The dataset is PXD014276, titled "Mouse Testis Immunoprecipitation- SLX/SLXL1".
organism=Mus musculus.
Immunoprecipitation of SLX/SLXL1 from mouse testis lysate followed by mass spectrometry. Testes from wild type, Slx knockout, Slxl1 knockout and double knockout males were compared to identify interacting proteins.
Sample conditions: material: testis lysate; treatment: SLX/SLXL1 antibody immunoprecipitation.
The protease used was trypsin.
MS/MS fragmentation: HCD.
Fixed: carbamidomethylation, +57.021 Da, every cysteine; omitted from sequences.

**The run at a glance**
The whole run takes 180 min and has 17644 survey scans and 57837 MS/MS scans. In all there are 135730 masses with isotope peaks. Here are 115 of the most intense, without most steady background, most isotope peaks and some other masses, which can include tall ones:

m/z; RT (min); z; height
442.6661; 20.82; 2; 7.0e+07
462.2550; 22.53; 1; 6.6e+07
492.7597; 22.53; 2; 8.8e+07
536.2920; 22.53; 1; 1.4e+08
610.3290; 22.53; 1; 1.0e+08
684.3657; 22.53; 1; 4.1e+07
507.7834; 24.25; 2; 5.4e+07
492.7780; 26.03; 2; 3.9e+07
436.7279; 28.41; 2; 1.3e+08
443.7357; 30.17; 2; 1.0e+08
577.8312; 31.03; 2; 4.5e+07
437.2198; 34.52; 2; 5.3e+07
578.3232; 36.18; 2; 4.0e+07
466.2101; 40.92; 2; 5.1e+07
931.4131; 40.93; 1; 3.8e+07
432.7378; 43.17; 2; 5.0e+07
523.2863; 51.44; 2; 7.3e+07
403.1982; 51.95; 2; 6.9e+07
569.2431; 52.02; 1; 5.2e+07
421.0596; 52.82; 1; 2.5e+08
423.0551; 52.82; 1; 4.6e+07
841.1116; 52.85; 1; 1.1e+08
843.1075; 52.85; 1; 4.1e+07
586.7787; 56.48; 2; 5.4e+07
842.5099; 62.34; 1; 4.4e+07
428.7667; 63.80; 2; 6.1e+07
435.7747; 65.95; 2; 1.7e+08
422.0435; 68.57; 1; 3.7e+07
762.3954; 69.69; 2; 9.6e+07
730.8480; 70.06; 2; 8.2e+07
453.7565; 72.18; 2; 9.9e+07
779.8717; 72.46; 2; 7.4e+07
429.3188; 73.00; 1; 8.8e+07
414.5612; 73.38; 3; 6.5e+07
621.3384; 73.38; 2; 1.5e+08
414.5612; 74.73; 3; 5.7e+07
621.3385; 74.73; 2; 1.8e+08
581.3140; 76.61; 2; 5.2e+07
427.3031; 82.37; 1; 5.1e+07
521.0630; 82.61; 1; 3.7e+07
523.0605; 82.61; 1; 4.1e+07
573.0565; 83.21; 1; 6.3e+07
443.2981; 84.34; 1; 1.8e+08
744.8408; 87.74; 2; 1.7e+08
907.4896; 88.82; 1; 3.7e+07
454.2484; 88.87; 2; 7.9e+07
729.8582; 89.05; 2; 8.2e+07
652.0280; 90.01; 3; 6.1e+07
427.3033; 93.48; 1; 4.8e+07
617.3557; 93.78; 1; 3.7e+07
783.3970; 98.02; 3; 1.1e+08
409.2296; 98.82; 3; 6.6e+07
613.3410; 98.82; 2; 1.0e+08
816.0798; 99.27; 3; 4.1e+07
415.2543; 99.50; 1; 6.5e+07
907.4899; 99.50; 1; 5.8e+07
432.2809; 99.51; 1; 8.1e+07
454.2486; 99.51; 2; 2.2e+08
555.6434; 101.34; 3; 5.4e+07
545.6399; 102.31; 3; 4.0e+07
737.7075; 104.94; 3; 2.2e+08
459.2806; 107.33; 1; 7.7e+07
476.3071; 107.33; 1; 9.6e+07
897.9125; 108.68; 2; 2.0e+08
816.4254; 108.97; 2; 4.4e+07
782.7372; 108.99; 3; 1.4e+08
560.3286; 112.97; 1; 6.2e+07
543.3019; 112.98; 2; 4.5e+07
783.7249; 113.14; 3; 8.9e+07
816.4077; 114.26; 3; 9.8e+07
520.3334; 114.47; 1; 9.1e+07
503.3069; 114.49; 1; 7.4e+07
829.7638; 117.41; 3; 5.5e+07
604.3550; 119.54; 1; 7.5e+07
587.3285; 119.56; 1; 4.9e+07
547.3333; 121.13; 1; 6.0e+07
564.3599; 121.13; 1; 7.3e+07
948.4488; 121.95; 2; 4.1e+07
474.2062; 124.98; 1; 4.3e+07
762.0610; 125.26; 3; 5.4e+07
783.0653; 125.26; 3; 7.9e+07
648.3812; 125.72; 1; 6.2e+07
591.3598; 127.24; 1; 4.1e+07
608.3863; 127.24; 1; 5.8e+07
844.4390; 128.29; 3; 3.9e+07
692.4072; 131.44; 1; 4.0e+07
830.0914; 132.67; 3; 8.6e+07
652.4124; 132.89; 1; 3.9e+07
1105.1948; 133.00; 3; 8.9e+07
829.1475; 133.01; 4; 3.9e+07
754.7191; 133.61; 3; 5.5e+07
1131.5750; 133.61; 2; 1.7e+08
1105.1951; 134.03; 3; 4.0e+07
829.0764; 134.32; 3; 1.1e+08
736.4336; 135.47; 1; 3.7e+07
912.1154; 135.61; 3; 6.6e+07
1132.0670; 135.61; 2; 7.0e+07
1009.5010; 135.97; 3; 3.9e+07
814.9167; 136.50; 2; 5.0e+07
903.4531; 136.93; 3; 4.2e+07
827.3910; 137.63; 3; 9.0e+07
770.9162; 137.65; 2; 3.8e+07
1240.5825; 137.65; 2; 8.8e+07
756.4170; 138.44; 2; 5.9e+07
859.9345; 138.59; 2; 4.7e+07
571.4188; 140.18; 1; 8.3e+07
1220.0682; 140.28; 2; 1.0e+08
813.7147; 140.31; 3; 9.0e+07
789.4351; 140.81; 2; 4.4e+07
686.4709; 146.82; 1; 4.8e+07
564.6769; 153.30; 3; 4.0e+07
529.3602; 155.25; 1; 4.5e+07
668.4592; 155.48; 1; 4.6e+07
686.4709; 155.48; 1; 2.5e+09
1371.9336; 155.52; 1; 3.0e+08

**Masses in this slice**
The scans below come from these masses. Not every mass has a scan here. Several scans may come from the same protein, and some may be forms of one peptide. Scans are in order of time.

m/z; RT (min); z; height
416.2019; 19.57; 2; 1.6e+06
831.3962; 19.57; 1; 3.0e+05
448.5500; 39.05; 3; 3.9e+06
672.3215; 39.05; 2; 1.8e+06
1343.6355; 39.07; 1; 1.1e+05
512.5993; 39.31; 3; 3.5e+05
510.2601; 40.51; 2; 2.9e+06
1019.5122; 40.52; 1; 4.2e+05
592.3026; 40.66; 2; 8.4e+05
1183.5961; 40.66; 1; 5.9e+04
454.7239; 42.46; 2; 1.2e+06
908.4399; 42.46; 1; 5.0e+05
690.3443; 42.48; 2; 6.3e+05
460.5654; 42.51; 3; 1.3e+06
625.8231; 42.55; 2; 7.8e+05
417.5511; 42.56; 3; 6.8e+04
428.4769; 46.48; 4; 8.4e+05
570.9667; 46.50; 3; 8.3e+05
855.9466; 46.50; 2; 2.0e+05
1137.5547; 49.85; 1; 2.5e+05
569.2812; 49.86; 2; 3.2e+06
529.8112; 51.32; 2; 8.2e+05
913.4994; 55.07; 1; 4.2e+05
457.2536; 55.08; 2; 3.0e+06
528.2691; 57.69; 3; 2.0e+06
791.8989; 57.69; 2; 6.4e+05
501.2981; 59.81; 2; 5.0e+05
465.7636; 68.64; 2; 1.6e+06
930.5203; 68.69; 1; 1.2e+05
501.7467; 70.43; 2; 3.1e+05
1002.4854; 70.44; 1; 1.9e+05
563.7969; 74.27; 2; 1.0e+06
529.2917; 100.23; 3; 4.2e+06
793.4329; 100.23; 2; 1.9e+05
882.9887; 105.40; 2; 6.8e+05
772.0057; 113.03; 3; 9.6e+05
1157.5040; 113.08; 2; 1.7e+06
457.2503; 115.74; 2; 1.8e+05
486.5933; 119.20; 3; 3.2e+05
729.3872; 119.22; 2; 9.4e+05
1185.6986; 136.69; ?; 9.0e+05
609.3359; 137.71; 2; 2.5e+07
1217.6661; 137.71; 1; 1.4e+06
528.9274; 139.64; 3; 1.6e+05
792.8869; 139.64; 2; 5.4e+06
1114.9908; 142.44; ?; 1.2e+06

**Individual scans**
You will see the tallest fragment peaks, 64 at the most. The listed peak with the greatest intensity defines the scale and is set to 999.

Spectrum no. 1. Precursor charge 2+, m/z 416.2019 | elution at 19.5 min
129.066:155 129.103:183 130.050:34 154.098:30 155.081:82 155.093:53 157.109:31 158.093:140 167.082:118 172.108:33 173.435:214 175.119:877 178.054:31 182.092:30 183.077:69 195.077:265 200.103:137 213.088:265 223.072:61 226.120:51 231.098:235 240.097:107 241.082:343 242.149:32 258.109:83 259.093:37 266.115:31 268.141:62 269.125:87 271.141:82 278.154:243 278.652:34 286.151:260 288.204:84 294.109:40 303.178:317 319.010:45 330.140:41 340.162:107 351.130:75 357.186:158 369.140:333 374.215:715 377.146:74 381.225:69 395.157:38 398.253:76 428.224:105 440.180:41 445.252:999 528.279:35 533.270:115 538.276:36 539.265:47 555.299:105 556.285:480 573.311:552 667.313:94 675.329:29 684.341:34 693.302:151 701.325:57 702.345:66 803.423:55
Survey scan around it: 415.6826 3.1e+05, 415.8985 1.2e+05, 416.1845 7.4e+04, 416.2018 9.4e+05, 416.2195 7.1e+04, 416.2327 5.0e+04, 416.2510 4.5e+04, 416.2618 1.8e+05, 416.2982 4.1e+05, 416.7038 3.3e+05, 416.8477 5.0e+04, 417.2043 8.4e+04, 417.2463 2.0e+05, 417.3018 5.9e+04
What each peak is: y1 175.119 | y2 303.178 | y3 374.215 | y4 445.252 | y5 573.311 | b2 259.093 | y1-H2O 157.109 | y1-NH3 158.093 | y2-NH3 286.151 | y3-NH3 357.186 | y4-NH3 428.224 | y5-NH3 556.285 | y6-H2O 684.341 | b2-H2O 241.082 | b3-H2O 369.140 | b4-H2O 440.180 | a2 231.098 | int. QA-CO 172.108 | int. QA 200.103 | int. EQ-H2O 240.097 | int. EQ 258.109 | int. QAA 271.141
Match: EEQAAQR
Confidence: confident, 99%

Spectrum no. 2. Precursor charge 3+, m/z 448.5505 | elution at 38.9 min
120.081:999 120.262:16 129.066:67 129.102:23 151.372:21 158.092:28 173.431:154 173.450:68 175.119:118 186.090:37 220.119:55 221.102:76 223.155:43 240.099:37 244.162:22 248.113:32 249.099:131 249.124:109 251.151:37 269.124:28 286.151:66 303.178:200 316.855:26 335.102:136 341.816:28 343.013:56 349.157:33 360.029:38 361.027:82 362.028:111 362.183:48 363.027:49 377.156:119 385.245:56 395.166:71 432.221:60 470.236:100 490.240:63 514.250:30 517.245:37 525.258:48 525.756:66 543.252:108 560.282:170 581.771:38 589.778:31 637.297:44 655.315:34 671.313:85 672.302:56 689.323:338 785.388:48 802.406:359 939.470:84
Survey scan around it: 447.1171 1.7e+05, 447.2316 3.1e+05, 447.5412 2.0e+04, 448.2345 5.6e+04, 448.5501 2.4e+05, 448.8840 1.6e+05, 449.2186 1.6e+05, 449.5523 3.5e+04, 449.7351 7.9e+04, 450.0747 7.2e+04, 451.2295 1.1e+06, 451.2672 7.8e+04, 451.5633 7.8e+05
What each peak is: y1 175.119 | y2 303.178 | y3 432.221 | y4 560.282 | y5 689.323 | y6 802.406 | y7 939.470 | y7 2+ 470.236 | b5 655.315 | y1-NH3 158.092 | y2-NH3 286.151 | y4-NH3 543.252 | y5-H2O 671.313 | y5-NH3 672.302 | y6-NH3 785.388 | y8-H2O 2+ 525.258 | y8-NH3 2+ 525.756 | y9-H2O 2+ 589.778 | a2 249.124 | int. HL-CO 223.155 | int. HL 251.151 | int. EQH-H2O 377.156 | int. EQH 395.166 | imm F 120.081
Match: FEQHLEQEQR
Confidence: confident, 99%

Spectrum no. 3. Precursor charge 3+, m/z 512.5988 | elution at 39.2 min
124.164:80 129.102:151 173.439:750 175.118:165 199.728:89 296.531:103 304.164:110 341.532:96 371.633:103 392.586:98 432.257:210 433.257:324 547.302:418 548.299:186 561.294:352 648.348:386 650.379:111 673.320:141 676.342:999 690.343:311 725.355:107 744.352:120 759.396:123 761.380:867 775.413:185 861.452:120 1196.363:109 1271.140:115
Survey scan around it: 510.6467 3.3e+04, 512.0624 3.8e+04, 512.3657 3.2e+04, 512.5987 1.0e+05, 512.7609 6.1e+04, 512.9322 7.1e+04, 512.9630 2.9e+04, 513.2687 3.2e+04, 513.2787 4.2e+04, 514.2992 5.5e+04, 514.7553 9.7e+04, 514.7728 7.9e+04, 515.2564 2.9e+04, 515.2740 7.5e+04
What each peak is: y1 175.118 | y2 304.164 | y3 432.257 | y4 561.294 | y5 690.343 | y6 761.380 | b3 433.257 | b4 547.302 | b5 676.342 | b6 775.413 | y5-NH3 673.320 | y6-NH3 744.352 | a5 648.348
Match: RLYNEVAEEKER
Confidence: confident, 99%

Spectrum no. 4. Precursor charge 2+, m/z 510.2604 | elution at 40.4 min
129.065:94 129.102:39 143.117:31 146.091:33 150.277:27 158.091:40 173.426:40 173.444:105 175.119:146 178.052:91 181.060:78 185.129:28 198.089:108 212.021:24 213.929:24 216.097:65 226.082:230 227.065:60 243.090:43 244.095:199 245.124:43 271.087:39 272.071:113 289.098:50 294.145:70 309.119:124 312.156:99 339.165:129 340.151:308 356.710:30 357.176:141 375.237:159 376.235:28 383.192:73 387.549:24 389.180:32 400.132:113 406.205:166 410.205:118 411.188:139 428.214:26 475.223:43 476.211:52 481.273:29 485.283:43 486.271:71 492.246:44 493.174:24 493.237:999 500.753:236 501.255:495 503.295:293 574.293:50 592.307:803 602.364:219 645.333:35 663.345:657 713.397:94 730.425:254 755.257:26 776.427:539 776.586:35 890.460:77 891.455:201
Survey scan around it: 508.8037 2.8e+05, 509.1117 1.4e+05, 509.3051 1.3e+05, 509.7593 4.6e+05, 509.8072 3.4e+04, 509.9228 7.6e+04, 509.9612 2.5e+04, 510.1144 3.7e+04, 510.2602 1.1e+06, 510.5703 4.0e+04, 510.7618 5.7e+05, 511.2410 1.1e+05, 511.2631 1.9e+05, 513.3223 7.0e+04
What each peak is: y1 175.119 | y4 406.205 | y5 493.237 | y6 592.307 | y7 663.345 | y8 776.427 | y9 891.455 | b2 244.095 | b3 357.176 | b4 428.214 | y1-NH3 158.091 | y2-NH3 245.124 | y4-NH3 389.180 | y5-H2O 475.223 | y5-NH3 476.211 | y6-H2O 574.293 | y7-H2O 645.333 | b2-H2O 226.082 | b2-NH3 227.065 | b3-H2O 339.165 | b3-NH3 340.151 | b4-H2O 410.205 | b4-NH3 411.188 | a2 216.097 | precursor-H2O 2+ 501.255 | int. LA 185.129
Match: QDLAVSGSSR
Confidence: confident, 99%
Looks chimeric with: QCQVQSLR (2+, m/z 509.76): b2 289.098 | y3 375.237 | y4 503.295 | y5 602.364 | y6 730.425

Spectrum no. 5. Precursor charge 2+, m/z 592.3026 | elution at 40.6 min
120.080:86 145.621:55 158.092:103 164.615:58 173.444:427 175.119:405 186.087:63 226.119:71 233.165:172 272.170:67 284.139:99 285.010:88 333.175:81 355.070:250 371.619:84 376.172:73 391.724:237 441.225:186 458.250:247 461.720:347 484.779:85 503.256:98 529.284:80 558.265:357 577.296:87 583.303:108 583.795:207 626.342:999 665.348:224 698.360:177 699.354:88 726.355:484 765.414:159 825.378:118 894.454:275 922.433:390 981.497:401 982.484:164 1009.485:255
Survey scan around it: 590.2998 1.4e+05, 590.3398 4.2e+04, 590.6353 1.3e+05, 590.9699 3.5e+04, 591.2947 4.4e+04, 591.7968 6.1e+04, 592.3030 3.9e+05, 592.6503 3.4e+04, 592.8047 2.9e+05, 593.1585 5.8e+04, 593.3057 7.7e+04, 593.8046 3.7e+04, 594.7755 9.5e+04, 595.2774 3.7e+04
What each peak is: y1 175.119 | y3 458.250 | y4 529.284 | y5 626.342 | y6 2+ 391.724 | b5 558.265 | b7 726.355 | b9 1009.485 | y1-NH3 158.092 | y3-NH3 441.225 | y6-NH3 765.414 | y7-NH3 894.454 | a7 698.360 | precursor-H2O 2+ 583.303 | precursor-NH3 2+ 583.795 | int. GQ 186.087 | int. PW 284.139
Match: SGQERPAPWR
Confidence: confident, 99%

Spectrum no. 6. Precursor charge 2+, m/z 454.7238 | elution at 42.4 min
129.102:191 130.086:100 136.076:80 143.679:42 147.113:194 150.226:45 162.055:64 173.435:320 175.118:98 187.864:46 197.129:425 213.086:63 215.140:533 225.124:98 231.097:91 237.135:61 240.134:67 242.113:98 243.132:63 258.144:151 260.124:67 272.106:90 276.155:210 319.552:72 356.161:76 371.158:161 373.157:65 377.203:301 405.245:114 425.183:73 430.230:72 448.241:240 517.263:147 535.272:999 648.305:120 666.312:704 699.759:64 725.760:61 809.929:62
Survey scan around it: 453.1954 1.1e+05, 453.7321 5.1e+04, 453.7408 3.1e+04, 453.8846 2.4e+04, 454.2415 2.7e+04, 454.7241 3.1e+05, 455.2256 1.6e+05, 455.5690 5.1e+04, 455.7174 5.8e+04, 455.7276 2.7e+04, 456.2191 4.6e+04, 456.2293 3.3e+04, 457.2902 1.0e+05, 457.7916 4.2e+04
What each peak is: y1 147.113 | y2 276.155 | y3 377.203 | y4 448.241 | y5 535.272 | y6 666.312 | b2 243.132 | y1-H2O 129.102 | y1-NH3 130.086 | y2-H2O 258.144 | y4-H2O 430.230 | y5-H2O 517.263 | y6-H2O 648.305 | b2-H2O 225.124 | b3-H2O 356.161 | a2 215.140 | int. TE-H2O 213.086 | int. TE 231.097 | int. SAT-H2O 242.113 | int. SAT 260.124
Match: ELMSATEK
Confidence: confident, 99%

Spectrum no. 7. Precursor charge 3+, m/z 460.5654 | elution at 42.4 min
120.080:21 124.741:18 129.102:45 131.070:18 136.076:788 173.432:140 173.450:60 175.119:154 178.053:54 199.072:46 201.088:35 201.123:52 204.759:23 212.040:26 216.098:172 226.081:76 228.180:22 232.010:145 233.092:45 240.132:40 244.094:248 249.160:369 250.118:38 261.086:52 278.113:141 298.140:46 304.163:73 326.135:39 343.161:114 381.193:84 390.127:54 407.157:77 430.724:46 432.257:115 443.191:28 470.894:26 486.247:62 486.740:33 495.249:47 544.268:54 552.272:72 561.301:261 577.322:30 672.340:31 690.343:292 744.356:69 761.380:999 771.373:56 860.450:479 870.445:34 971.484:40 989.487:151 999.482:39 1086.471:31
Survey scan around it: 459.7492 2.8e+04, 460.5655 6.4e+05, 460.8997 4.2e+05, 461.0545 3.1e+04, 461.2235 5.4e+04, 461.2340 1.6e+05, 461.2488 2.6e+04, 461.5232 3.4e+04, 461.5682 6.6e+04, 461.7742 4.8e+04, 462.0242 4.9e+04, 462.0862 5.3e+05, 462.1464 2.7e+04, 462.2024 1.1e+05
Against scan 3, this peptide measures about 156.10 Da lighter. Shared peaks include scan 3's y1, y2, y3, y4 and y6.
What each peak is: y1 175.119 | y2 304.163 | y3 432.257 | y4 561.301 | y6 761.380 | y6 2+ 381.193 | y7 860.450 | y7 2+ 430.724 | y8 989.487 | y8 2+ 495.249 | y9 2+ 552.272 | b6 690.343 | y4-NH3 544.268 | y6-NH3 744.356 | y8-H2O 971.484 | y8-H2O 2+ 486.247 | y8-NH3 2+ 486.740 | b6-H2O 672.340 | a2 249.160 | int. AE 201.088 | int. NE-CO 216.098 | int. NE-H2O 226.081 | int. NE 244.094 | int. YN-CO 250.118 | int. YN 278.113 | int. NEV 343.161 | int. YNE 407.157 | imm Y 136.076
Match: LYNEVAEEKER
Confidence: confident, 99%

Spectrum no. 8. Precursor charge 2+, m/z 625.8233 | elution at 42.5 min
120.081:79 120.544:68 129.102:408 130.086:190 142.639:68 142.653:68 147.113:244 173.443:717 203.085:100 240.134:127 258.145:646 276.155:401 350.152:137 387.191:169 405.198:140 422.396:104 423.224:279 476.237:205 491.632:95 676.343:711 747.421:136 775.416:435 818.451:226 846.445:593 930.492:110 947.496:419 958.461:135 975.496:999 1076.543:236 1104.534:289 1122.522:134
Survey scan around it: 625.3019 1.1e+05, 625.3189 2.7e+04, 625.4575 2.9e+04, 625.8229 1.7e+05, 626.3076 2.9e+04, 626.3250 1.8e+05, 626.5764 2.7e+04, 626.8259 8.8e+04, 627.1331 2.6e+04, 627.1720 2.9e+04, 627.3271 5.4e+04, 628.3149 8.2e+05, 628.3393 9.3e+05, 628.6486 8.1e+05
Against scan 3, this peptide measures about 285.14 Da lighter. Shared peaks include that scan's b5 and b6. Moved by the same mass: scan 3's y3 to 147.113 (y1 here), y4 to 276.155 (y2 here), y5 to 405.198 (y3 here), y6 to 476.237 (y4 here).
What each peak is: y1 147.113 | y2 276.155 | y3 405.198 | y4 476.237 | b5 676.343 | b6 775.416 | b7 846.445 | b8 975.496 | b9 1104.534 | y1-H2O 129.102 | y1-NH3 130.086 | y2-H2O 258.145 | y3-H2O 387.191 | y9-H2O 1076.543 | b8-NH3 958.461 | a6 747.421 | a7 818.451 | a8 947.496
Match: RLYNEVAEEK
Confidence: confident, 99%

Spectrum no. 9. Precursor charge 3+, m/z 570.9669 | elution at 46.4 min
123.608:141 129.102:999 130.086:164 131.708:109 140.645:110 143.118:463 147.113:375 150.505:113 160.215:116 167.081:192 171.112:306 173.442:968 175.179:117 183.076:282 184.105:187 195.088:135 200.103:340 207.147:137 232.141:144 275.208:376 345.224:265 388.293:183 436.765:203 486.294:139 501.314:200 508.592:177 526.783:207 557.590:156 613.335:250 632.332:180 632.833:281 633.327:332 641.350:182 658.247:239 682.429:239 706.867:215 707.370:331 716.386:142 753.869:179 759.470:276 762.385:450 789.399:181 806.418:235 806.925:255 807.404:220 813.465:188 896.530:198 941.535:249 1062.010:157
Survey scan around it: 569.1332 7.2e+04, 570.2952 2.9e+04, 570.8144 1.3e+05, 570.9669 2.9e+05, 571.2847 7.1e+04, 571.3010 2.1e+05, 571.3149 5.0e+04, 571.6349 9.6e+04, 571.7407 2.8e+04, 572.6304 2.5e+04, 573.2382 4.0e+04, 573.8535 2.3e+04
What each peak is: y1 147.113 | y2 275.208 | y3 388.293 | y6 759.470 | y7 896.530 | y10 2+ 641.350 | y11 2+ 706.867 | y13 2+ 806.418 | b2 171.112 | y1-H2O 129.102 | y1-NH3 130.086 | y10-H2O 2+ 632.332 | y10-NH3 2+ 632.833 | y12-NH3 2+ 762.385 | a2 143.118 | y11 2+ isotope 707.370 | y13 2+ isotope 806.925
Match: VAQMQEQHELEIKK
Confidence: confident, 99%

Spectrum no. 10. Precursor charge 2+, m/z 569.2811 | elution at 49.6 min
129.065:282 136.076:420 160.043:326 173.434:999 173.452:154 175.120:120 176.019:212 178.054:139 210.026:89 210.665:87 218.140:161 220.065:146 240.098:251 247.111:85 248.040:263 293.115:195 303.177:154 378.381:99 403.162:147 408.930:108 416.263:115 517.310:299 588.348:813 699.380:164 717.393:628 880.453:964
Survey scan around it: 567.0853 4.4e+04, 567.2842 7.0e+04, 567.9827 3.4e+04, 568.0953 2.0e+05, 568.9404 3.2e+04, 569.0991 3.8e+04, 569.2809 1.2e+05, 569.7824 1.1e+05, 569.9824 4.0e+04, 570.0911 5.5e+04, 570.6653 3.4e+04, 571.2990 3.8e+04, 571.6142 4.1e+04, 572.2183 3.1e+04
What each peak is: y1 175.120 | y2 303.177 | y3 416.263 | y4 517.310 | y5 588.348 | y6 717.393 | y7 880.453 | y6-H2O 699.380 | b2-H2O 240.098 | b3-H2O 403.162 | int. YE 293.115 | imm Y 136.076
Match: EQYEATIQR
Confidence: confident, 99%

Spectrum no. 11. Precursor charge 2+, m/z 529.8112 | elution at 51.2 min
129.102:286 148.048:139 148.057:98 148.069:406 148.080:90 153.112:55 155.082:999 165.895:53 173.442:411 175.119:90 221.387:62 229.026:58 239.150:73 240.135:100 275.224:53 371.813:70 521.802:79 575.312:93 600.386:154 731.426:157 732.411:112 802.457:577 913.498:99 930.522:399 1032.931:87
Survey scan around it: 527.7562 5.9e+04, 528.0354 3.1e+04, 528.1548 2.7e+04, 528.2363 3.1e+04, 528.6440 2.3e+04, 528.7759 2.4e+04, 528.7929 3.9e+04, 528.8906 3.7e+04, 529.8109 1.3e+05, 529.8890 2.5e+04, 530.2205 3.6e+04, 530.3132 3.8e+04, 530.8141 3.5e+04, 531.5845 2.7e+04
What each peak is: y1 175.119 | y5 600.386 | y6 731.426 | y7 802.457 | y8 930.522 | y8-NH3 913.498 | b2-H2O 239.150 | b2-NH3 240.135
Match: KQAMALLQR
Confidence: confident, 99%

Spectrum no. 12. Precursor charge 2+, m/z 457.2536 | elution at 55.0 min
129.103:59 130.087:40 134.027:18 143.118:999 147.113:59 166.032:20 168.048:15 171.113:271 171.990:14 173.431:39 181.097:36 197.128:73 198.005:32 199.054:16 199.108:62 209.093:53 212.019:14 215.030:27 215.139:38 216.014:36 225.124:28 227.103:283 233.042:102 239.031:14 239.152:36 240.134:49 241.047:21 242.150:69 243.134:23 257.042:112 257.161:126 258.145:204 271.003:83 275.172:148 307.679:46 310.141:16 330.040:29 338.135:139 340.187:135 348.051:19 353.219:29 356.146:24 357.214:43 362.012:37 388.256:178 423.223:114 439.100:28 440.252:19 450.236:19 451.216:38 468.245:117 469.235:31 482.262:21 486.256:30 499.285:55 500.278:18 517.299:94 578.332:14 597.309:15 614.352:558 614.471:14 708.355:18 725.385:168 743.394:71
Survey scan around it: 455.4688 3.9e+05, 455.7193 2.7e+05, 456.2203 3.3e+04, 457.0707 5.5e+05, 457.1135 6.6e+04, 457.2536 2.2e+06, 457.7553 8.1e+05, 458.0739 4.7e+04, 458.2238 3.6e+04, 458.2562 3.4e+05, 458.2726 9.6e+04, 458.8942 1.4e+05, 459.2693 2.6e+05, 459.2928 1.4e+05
What each peak is: y1 147.113 | y2 275.172 | y3 388.256 | y4 517.299 | y5 614.352 | y5 2+ 307.679 | y6 743.394 | b2 171.113 | y1-H2O 129.103 | y1-NH3 130.087 | y2-H2O 257.161 | y2-NH3 258.145 | y4-H2O 499.285 | y6-H2O 725.385 | a2 143.118 | int. EP-CO 199.108 | int. EP-H2O 209.093 | int. LE-CO 215.139 | int. LE-H2O 225.124 | int. EP 227.103 | int. IQ 242.150 | int. LE 243.134 | int. EPE-H2O 338.135 | int. LEP 340.187 | int. EPE 356.146 | int. PEIQ 468.245
Match: GLEPEIQK
Confidence: confident, 99%

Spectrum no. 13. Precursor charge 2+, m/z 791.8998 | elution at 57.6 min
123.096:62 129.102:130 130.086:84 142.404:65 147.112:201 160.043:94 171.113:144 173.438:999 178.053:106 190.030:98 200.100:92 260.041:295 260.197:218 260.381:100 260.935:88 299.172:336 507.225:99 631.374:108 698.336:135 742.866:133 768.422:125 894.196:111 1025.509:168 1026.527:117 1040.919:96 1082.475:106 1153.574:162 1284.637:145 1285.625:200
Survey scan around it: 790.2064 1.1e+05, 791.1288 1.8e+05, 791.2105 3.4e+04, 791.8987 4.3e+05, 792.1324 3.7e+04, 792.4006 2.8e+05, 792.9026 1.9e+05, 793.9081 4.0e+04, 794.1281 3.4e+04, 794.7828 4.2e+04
Relative to scan 9, this peptide measures about 128.09 Da lighter. The peaks in common include that scan's b2 and y1. Moved by the same mass: that scan's y3 to 260.197 (y2 here), y6 to 631.374 (y5 here), y7 to 768.422 (y6 here).
What each peak is: y1 147.112 | y2 260.197 | y5 631.374 | y6 768.422 | y8 1025.509 | y9 1153.574 | y10 1284.637 | b2 171.113 | b3 299.172 | y1-H2O 129.102 | y1-NH3 130.086 | y11-NH3 2+ 698.336
Match: VAQMQEQHELEIK
Confidence: confident, 99%

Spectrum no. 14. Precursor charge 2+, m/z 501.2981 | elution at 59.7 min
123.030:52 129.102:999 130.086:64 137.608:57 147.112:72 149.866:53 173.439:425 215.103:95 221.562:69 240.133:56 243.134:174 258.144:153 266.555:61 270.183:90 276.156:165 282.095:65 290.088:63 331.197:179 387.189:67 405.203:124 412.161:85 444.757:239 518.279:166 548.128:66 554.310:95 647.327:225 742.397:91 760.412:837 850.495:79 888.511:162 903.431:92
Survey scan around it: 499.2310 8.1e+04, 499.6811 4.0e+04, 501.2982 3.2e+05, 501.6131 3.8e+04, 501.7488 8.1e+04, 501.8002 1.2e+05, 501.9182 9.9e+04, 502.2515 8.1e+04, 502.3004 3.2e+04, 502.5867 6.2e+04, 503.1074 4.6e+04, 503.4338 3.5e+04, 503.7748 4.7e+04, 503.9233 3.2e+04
What each peak is: y1 147.112 | y2 276.156 | y3 405.203 | y4 518.279 | y5 647.327 | y6 760.412 | y7 888.511 | y7 2+ 444.757 | y1-H2O 129.102 | y1-NH3 130.086 | y2-H2O 258.144 | y3-H2O 387.189 | y6-H2O 742.397 | int. LE 243.134
Match: LKLELEEK
Confidence: confident, 99%

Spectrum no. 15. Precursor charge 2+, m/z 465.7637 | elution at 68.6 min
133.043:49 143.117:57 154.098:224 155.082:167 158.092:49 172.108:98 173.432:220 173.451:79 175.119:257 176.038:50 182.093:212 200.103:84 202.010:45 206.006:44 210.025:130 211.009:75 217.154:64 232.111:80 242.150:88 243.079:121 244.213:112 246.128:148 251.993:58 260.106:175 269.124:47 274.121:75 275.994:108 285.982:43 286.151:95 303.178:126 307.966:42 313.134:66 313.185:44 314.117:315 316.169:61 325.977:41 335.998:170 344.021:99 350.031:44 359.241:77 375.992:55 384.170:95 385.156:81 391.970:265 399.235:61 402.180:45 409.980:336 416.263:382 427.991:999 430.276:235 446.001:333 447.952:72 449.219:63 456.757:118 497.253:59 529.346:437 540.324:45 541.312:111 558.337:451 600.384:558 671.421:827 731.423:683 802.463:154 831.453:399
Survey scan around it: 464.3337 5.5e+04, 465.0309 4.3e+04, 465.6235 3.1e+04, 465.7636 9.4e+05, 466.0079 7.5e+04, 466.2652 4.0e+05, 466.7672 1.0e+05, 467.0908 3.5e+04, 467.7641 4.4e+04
Against scan 11, the neutral mass is about 128.10 Da lighter. Shared peaks include that scan's y1, y5, y6 and y7.
What each peak is: y1 175.119 | y2 303.178 | y3 416.263 | y4 529.346 | y5 600.384 | y6 731.423 | y7 802.463 | b2 200.103 | b4 402.180 | y1-NH3 158.092 | y2-NH3 286.151 | y3-NH3 399.235 | b2-H2O 182.093 | b3-H2O 313.134 | b3-NH3 314.117 | b4-H2O 384.170 | b4-NH3 385.156 | b5-H2O 497.253 | a2 172.108 | precursor-H2O 2+ 456.757 | int. AMA 274.121 | int. MAL 316.169
Match: QAMALLQR
Confidence: confident, 99%

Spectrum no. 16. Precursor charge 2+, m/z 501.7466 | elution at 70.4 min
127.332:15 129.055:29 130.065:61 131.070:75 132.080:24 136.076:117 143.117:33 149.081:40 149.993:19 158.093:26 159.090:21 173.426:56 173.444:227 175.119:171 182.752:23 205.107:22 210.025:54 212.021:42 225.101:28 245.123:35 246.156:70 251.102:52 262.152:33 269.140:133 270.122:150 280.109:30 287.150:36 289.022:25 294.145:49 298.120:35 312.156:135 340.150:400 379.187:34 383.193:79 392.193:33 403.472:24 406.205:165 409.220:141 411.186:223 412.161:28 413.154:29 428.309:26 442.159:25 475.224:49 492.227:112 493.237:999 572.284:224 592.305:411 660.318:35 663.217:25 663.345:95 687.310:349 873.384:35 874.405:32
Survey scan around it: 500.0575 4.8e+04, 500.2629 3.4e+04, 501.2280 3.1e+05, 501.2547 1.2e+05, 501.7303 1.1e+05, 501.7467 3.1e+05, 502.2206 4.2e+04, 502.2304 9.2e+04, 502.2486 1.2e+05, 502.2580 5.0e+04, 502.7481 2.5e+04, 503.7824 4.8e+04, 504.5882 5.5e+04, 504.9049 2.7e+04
Relative to scan 4, the neutral mass is about 17.03 Da lighter. Shared peaks include scan 4's y1, y4, y5, y6 and y7. Moved by the same mass: that scan's b3 to 340.150, b4 to 411.186.
What each peak is: y1 175.119 | y2 262.152 | y4 406.205 | y5 493.237 | y6 592.305 | y7 663.345 | b3 340.150 | b4 411.186 | y1-NH3 158.093 | y2-NH3 245.123 | y5-H2O 475.224 | a3 312.156 | a4 383.193
Match: [-17.0265]-QDLAVSGSSR
Confidence: confident, 99%

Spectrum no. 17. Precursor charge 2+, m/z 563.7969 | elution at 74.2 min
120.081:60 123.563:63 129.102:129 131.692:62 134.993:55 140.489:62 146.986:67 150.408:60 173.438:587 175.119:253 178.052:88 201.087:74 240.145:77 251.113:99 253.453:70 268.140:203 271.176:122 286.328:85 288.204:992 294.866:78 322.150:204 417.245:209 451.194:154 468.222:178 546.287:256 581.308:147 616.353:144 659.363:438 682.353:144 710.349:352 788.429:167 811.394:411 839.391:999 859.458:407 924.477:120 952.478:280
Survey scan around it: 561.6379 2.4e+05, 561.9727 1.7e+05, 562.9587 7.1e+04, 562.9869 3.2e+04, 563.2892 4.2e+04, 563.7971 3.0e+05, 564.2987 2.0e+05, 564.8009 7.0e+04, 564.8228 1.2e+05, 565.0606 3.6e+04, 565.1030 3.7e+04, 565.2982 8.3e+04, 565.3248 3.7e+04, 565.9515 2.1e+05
What each peak is: y1 175.119 | y2 288.204 | y3 417.245 | y4 546.287 | y5 659.363 | y6 788.429 | y7 859.458 | b2 268.140 | b4 468.222 | b5 581.308 | b6 710.349 | b7 839.391 | b8 952.478 | y2-NH3 271.176 | b2-NH3 251.113 | b3-NH3 322.150 | b4-NH3 451.194 | a2 240.145 | a6 682.353 | a7 811.394 | a8 924.477 | int. AE 201.087
Match: [-17.0265]-QRAELEELR
Confidence: confident, 99%

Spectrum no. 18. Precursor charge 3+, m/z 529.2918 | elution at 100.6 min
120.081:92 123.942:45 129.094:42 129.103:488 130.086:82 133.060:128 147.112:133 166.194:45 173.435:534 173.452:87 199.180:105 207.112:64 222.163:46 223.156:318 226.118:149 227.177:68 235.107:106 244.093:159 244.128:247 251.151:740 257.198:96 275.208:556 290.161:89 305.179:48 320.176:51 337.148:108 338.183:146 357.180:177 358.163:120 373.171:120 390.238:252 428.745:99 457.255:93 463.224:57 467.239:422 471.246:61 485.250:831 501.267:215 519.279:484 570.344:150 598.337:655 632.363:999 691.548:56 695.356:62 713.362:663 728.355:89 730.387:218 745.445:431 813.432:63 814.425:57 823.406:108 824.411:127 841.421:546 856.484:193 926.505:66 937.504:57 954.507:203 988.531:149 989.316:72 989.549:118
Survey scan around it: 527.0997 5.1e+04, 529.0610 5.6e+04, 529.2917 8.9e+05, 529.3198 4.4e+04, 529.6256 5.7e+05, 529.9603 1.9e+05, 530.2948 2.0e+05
What each peak is: y1 147.112 | y2 275.208 | y3 390.238 | y4 519.279 | y5 632.363 | y6 745.445 | y8 988.531 | b2 251.151 | b3 338.183 | b4 485.250 | b5 598.337 | b6 713.362 | b6 2+ 357.180 | b7 841.421 | b8 954.507 | y1-H2O 129.103 | y1-NH3 130.086 | y2-H2O 257.198 | y4-H2O 501.267 | y7-NH3 856.484 | y7-NH3 2+ 428.745 | b3-H2O 320.176 | b4-H2O 467.239 | b6-H2O 695.356 | b7-H2O 823.406 | a2 223.156 | a4 457.255 | a5 570.344 | a8 926.505 | int. LI-CO 199.180 | int. SF-CO 207.112 | int. LI 227.177 | int. SF 235.107 | int. DQ 244.093 | int. DK 244.128 | int. IED 358.163 | int. EDK 373.171 | int. LIED 471.246 | imm F 120.081
Match: HLSFIDQLIEDKK
Confidence: confident, 99%

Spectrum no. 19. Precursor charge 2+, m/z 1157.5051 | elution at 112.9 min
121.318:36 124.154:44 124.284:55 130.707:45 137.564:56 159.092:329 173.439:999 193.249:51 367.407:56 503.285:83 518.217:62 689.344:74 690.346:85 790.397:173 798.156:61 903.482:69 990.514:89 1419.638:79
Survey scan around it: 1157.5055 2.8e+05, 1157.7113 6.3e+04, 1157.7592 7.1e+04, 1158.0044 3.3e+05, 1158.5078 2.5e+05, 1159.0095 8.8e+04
What each peak is: y4 503.285 | y6 689.344 | y7 790.397 | y8 903.482 | y9 990.514 | imm W 159.092
Match: YAWTDEEEDANSLTADNLEK
Confidence: probable, 90%

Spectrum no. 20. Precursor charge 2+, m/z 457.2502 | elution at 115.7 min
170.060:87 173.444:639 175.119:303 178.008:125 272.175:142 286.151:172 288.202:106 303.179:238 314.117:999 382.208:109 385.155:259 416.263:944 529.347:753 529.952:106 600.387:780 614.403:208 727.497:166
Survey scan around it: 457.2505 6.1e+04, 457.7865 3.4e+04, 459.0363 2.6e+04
Compared with scan 15, this peptide measures about 17.03 Da lighter. The peaks in common include that scan's y1, y2, y3, y4 and y5. Moved by the same mass: that scan's b4 to 385.155.
What each peak is: y1 175.119 | y2 303.179 | y3 416.263 | y4 529.347 | y5 600.387 | b3 314.117 | b4 385.155 | y2-NH3 286.151
Match: [-17.0265]-QAMALLQR
Confidence: confident, 99%

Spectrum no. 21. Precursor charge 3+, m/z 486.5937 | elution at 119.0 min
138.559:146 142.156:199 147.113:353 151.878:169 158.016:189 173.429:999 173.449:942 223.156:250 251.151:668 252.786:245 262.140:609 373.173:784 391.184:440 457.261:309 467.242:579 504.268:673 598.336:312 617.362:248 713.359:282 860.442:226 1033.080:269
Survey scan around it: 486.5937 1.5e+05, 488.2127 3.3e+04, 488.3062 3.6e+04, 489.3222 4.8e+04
Compared with scan 18, this peptide measures about 128.09 Da lighter. Shared peaks include scan 18's b2, b5, b6 and y1. Moved by the same mass: that scan's y3 to 262.140 (y2 here), y4 to 391.184 (y3 here), y5 to 504.268 (y4 here), y8 to 860.442 (y7 here).
What each peak is: y1 147.113 | y2 262.140 | y3 391.184 | y4 504.268 | y7 860.442 | b2 251.151 | b5 598.336 | b6 713.359 | y3-H2O 373.173 | b4-H2O 467.242 | a2 223.156
Match: HLSFIDQLIEDK
Confidence: confident, 99%

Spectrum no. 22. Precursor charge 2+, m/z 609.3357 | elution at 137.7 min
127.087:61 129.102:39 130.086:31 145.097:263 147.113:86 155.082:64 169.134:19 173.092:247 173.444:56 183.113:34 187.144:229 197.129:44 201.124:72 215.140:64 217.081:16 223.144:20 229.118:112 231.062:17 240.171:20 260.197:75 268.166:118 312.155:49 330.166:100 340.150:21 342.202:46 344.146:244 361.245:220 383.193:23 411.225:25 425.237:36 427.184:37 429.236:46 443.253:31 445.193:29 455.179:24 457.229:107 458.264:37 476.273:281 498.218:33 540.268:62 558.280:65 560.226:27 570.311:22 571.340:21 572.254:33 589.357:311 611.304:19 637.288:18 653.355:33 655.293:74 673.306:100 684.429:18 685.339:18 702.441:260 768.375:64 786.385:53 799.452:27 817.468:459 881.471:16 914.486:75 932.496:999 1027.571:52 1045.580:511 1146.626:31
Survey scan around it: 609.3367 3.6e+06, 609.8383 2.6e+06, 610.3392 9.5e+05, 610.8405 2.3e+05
What each peak is: y1 147.113 | y2 260.197 | y3 361.245 | y4 476.273 | y5 589.357 | y6 702.441 | y7 817.468 | y8 932.496 | y9 1045.580 | y10 1146.626 | b2 173.092 | y1-H2O 129.102 | y1-NH3 130.086 | y4-H2O 458.264 | y6-H2O 684.429 | y7-H2O 799.452 | y8-H2O 914.486 | y9-H2O 1027.571 | b2-H2O 155.082 | b3-H2O 268.166 | b4-H2O 383.193 | b5-H2O 498.218 | b6-H2O 611.304 | a2 145.097 | int. TL-CO 187.144 | int. TL-H2O 197.129 | int. LD-CO 201.124 | int. TL 215.140 | int. DT 217.081 | int. LD 229.118 | int. DD 231.062 | int. TLD-H2O 312.155 | int. TLD 330.166 | int. DLL 342.202 | int. LDD 344.146 | int. LLDT 443.253 | int. TLDD 445.193 | int. LDDL 457.229
Match: ATLDDLLDTLK
Confidence: confident, 99%

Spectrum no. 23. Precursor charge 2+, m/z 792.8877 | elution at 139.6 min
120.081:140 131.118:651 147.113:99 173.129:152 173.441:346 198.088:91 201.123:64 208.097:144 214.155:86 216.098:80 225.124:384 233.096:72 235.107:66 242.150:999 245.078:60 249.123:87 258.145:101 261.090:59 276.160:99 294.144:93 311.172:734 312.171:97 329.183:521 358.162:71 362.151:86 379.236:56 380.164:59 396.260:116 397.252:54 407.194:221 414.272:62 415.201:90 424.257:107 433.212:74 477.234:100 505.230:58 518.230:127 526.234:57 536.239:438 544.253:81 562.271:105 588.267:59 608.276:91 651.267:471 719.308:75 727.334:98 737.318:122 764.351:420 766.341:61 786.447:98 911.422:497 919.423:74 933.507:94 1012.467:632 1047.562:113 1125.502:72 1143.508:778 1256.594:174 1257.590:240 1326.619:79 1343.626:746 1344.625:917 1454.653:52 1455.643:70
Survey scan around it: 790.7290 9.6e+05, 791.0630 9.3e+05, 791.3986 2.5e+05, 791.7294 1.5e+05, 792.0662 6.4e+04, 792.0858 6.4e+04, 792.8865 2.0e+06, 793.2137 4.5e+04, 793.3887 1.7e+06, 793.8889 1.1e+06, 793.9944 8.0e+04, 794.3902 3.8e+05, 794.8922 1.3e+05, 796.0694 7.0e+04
What each peak is: y1 147.113 | y3 407.194 | y4 536.239 | y5 651.267 | y6 764.351 | y7 911.422 | y8 1012.467 | y9 1143.508 | y10 1256.594 | y11 1343.626 | b2 242.150 | b3 329.183 | y2-H2O 258.145 | y4-H2O 518.230 | y9-H2O 1125.502 | y12-NH3 1454.653 | y12-H2O 2+ 727.334 | b2-NH3 225.124 | b3-H2O 311.172 | b4-H2O 424.257 | a2 214.155 | int. SI-CO 173.129 | int. QS-H2O 198.088 | int. SI 201.123 | int. QS 216.098 | int. MT 233.096 | int. DE 245.078 | int. TF 249.123 | int. EM 261.090 | int. LDE 358.162 | int. MTF 380.164 | int. SIMT 433.212 | int. TFLD 477.234 | int. FLDE 505.230 | imm F 120.081 | y10 isotope 1257.590 | y11 isotope 1344.625
Match: LQSIMTFLDEMEK
Confidence: confident, 99%

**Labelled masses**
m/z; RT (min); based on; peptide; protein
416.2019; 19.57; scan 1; EEQAAQR; Cep131
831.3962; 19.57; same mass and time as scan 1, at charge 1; EEQAAQR; Cep131
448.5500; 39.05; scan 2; FEQHLEQEQR; Cep131
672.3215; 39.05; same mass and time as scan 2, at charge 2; FEQHLEQEQR; Cep131
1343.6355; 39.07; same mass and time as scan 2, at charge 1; FEQHLEQEQR; Cep131
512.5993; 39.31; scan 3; RLYNEVAEEKER; Cep131
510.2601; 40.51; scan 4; QDLAVSGSSR; Cep131
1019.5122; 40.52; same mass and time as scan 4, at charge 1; QDLAVSGSSR; Cep131
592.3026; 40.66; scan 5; SGQERPAPWR; Cep131
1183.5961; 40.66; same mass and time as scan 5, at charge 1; SGQERPAPWR; Cep131
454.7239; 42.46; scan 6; ELMSATEK; Cep131
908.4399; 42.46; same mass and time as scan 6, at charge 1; ELMSATEK; Cep131
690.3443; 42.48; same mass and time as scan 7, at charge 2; LYNEVAEEKER; Cep131
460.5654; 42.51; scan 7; LYNEVAEEKER; Cep131
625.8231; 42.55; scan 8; RLYNEVAEEK; Cep131
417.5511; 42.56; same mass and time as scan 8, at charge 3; RLYNEVAEEK; Cep131
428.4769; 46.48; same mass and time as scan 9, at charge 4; VAQMQEQHELEIKK; Cep131
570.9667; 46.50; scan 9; VAQMQEQHELEIKK; Cep131
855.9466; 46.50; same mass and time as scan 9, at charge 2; VAQMQEQHELEIKK; Cep131
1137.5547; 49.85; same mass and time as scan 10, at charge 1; EQYEATIQR; Cep131
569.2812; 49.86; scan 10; EQYEATIQR; Cep131
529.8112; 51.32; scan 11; KQAMALLQR; Cep131
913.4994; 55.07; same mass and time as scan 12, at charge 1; GLEPEIQK; Cep131
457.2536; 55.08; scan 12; GLEPEIQK; Cep131
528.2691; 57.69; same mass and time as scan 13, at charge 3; VAQMQEQHELEIK; Cep131
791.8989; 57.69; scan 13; VAQMQEQHELEIK; Cep131
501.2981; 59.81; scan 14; LKLELEEK; Cep131 (or a close relative)
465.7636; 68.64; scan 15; QAMALLQR; Cep131
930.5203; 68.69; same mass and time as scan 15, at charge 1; QAMALLQR; Cep131
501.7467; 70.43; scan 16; [-17.0265]-QDLAVSGSSR; Cep131
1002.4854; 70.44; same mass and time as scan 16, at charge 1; [-17.0265]-QDLAVSGSSR; Cep131
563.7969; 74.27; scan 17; [-17.0265]-QRAELEELR; Cep131
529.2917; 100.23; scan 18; HLSFIDQLIEDKK; Cep131
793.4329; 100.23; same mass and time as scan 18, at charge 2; HLSFIDQLIEDKK; Cep131
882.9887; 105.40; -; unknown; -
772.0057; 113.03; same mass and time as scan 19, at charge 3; YAWTDEEEDANSLTADNLEK; Cep131
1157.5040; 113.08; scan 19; YAWTDEEEDANSLTADNLEK; Cep131
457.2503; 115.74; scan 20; [-17.0265]-QAMALLQR; Cep131
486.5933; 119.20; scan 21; HLSFIDQLIEDK; Cep131
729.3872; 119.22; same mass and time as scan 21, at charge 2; HLSFIDQLIEDK; Cep131
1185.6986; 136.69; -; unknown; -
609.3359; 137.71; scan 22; ATLDDLLDTLK; Cep131
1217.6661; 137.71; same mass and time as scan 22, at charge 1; ATLDDLLDTLK; Cep131
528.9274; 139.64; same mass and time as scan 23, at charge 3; LQSIMTFLDEMEK; Cep131
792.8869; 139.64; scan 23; LQSIMTFLDEMEK; Cep131
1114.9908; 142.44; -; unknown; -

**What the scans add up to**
- Scans 1, 2, 3, 4, 5, 6, 7, 8, 9, 10, 11, 12, 13, 14, 15, 16, 17, 18, 19, 20, 21, 22 and 23: 21 peptides of Centrosomal protein of 131 kDa (Cep131, Q62036). These scans cover residues 424-433, 440-450, 470-489, 511-533, 553-569, 598-619, 643-656, 659-666, 687-694, 718-724, 755-764, 772-783 and 791-799 of its 1060 residues. 1 of the peptides could also come from a close relative.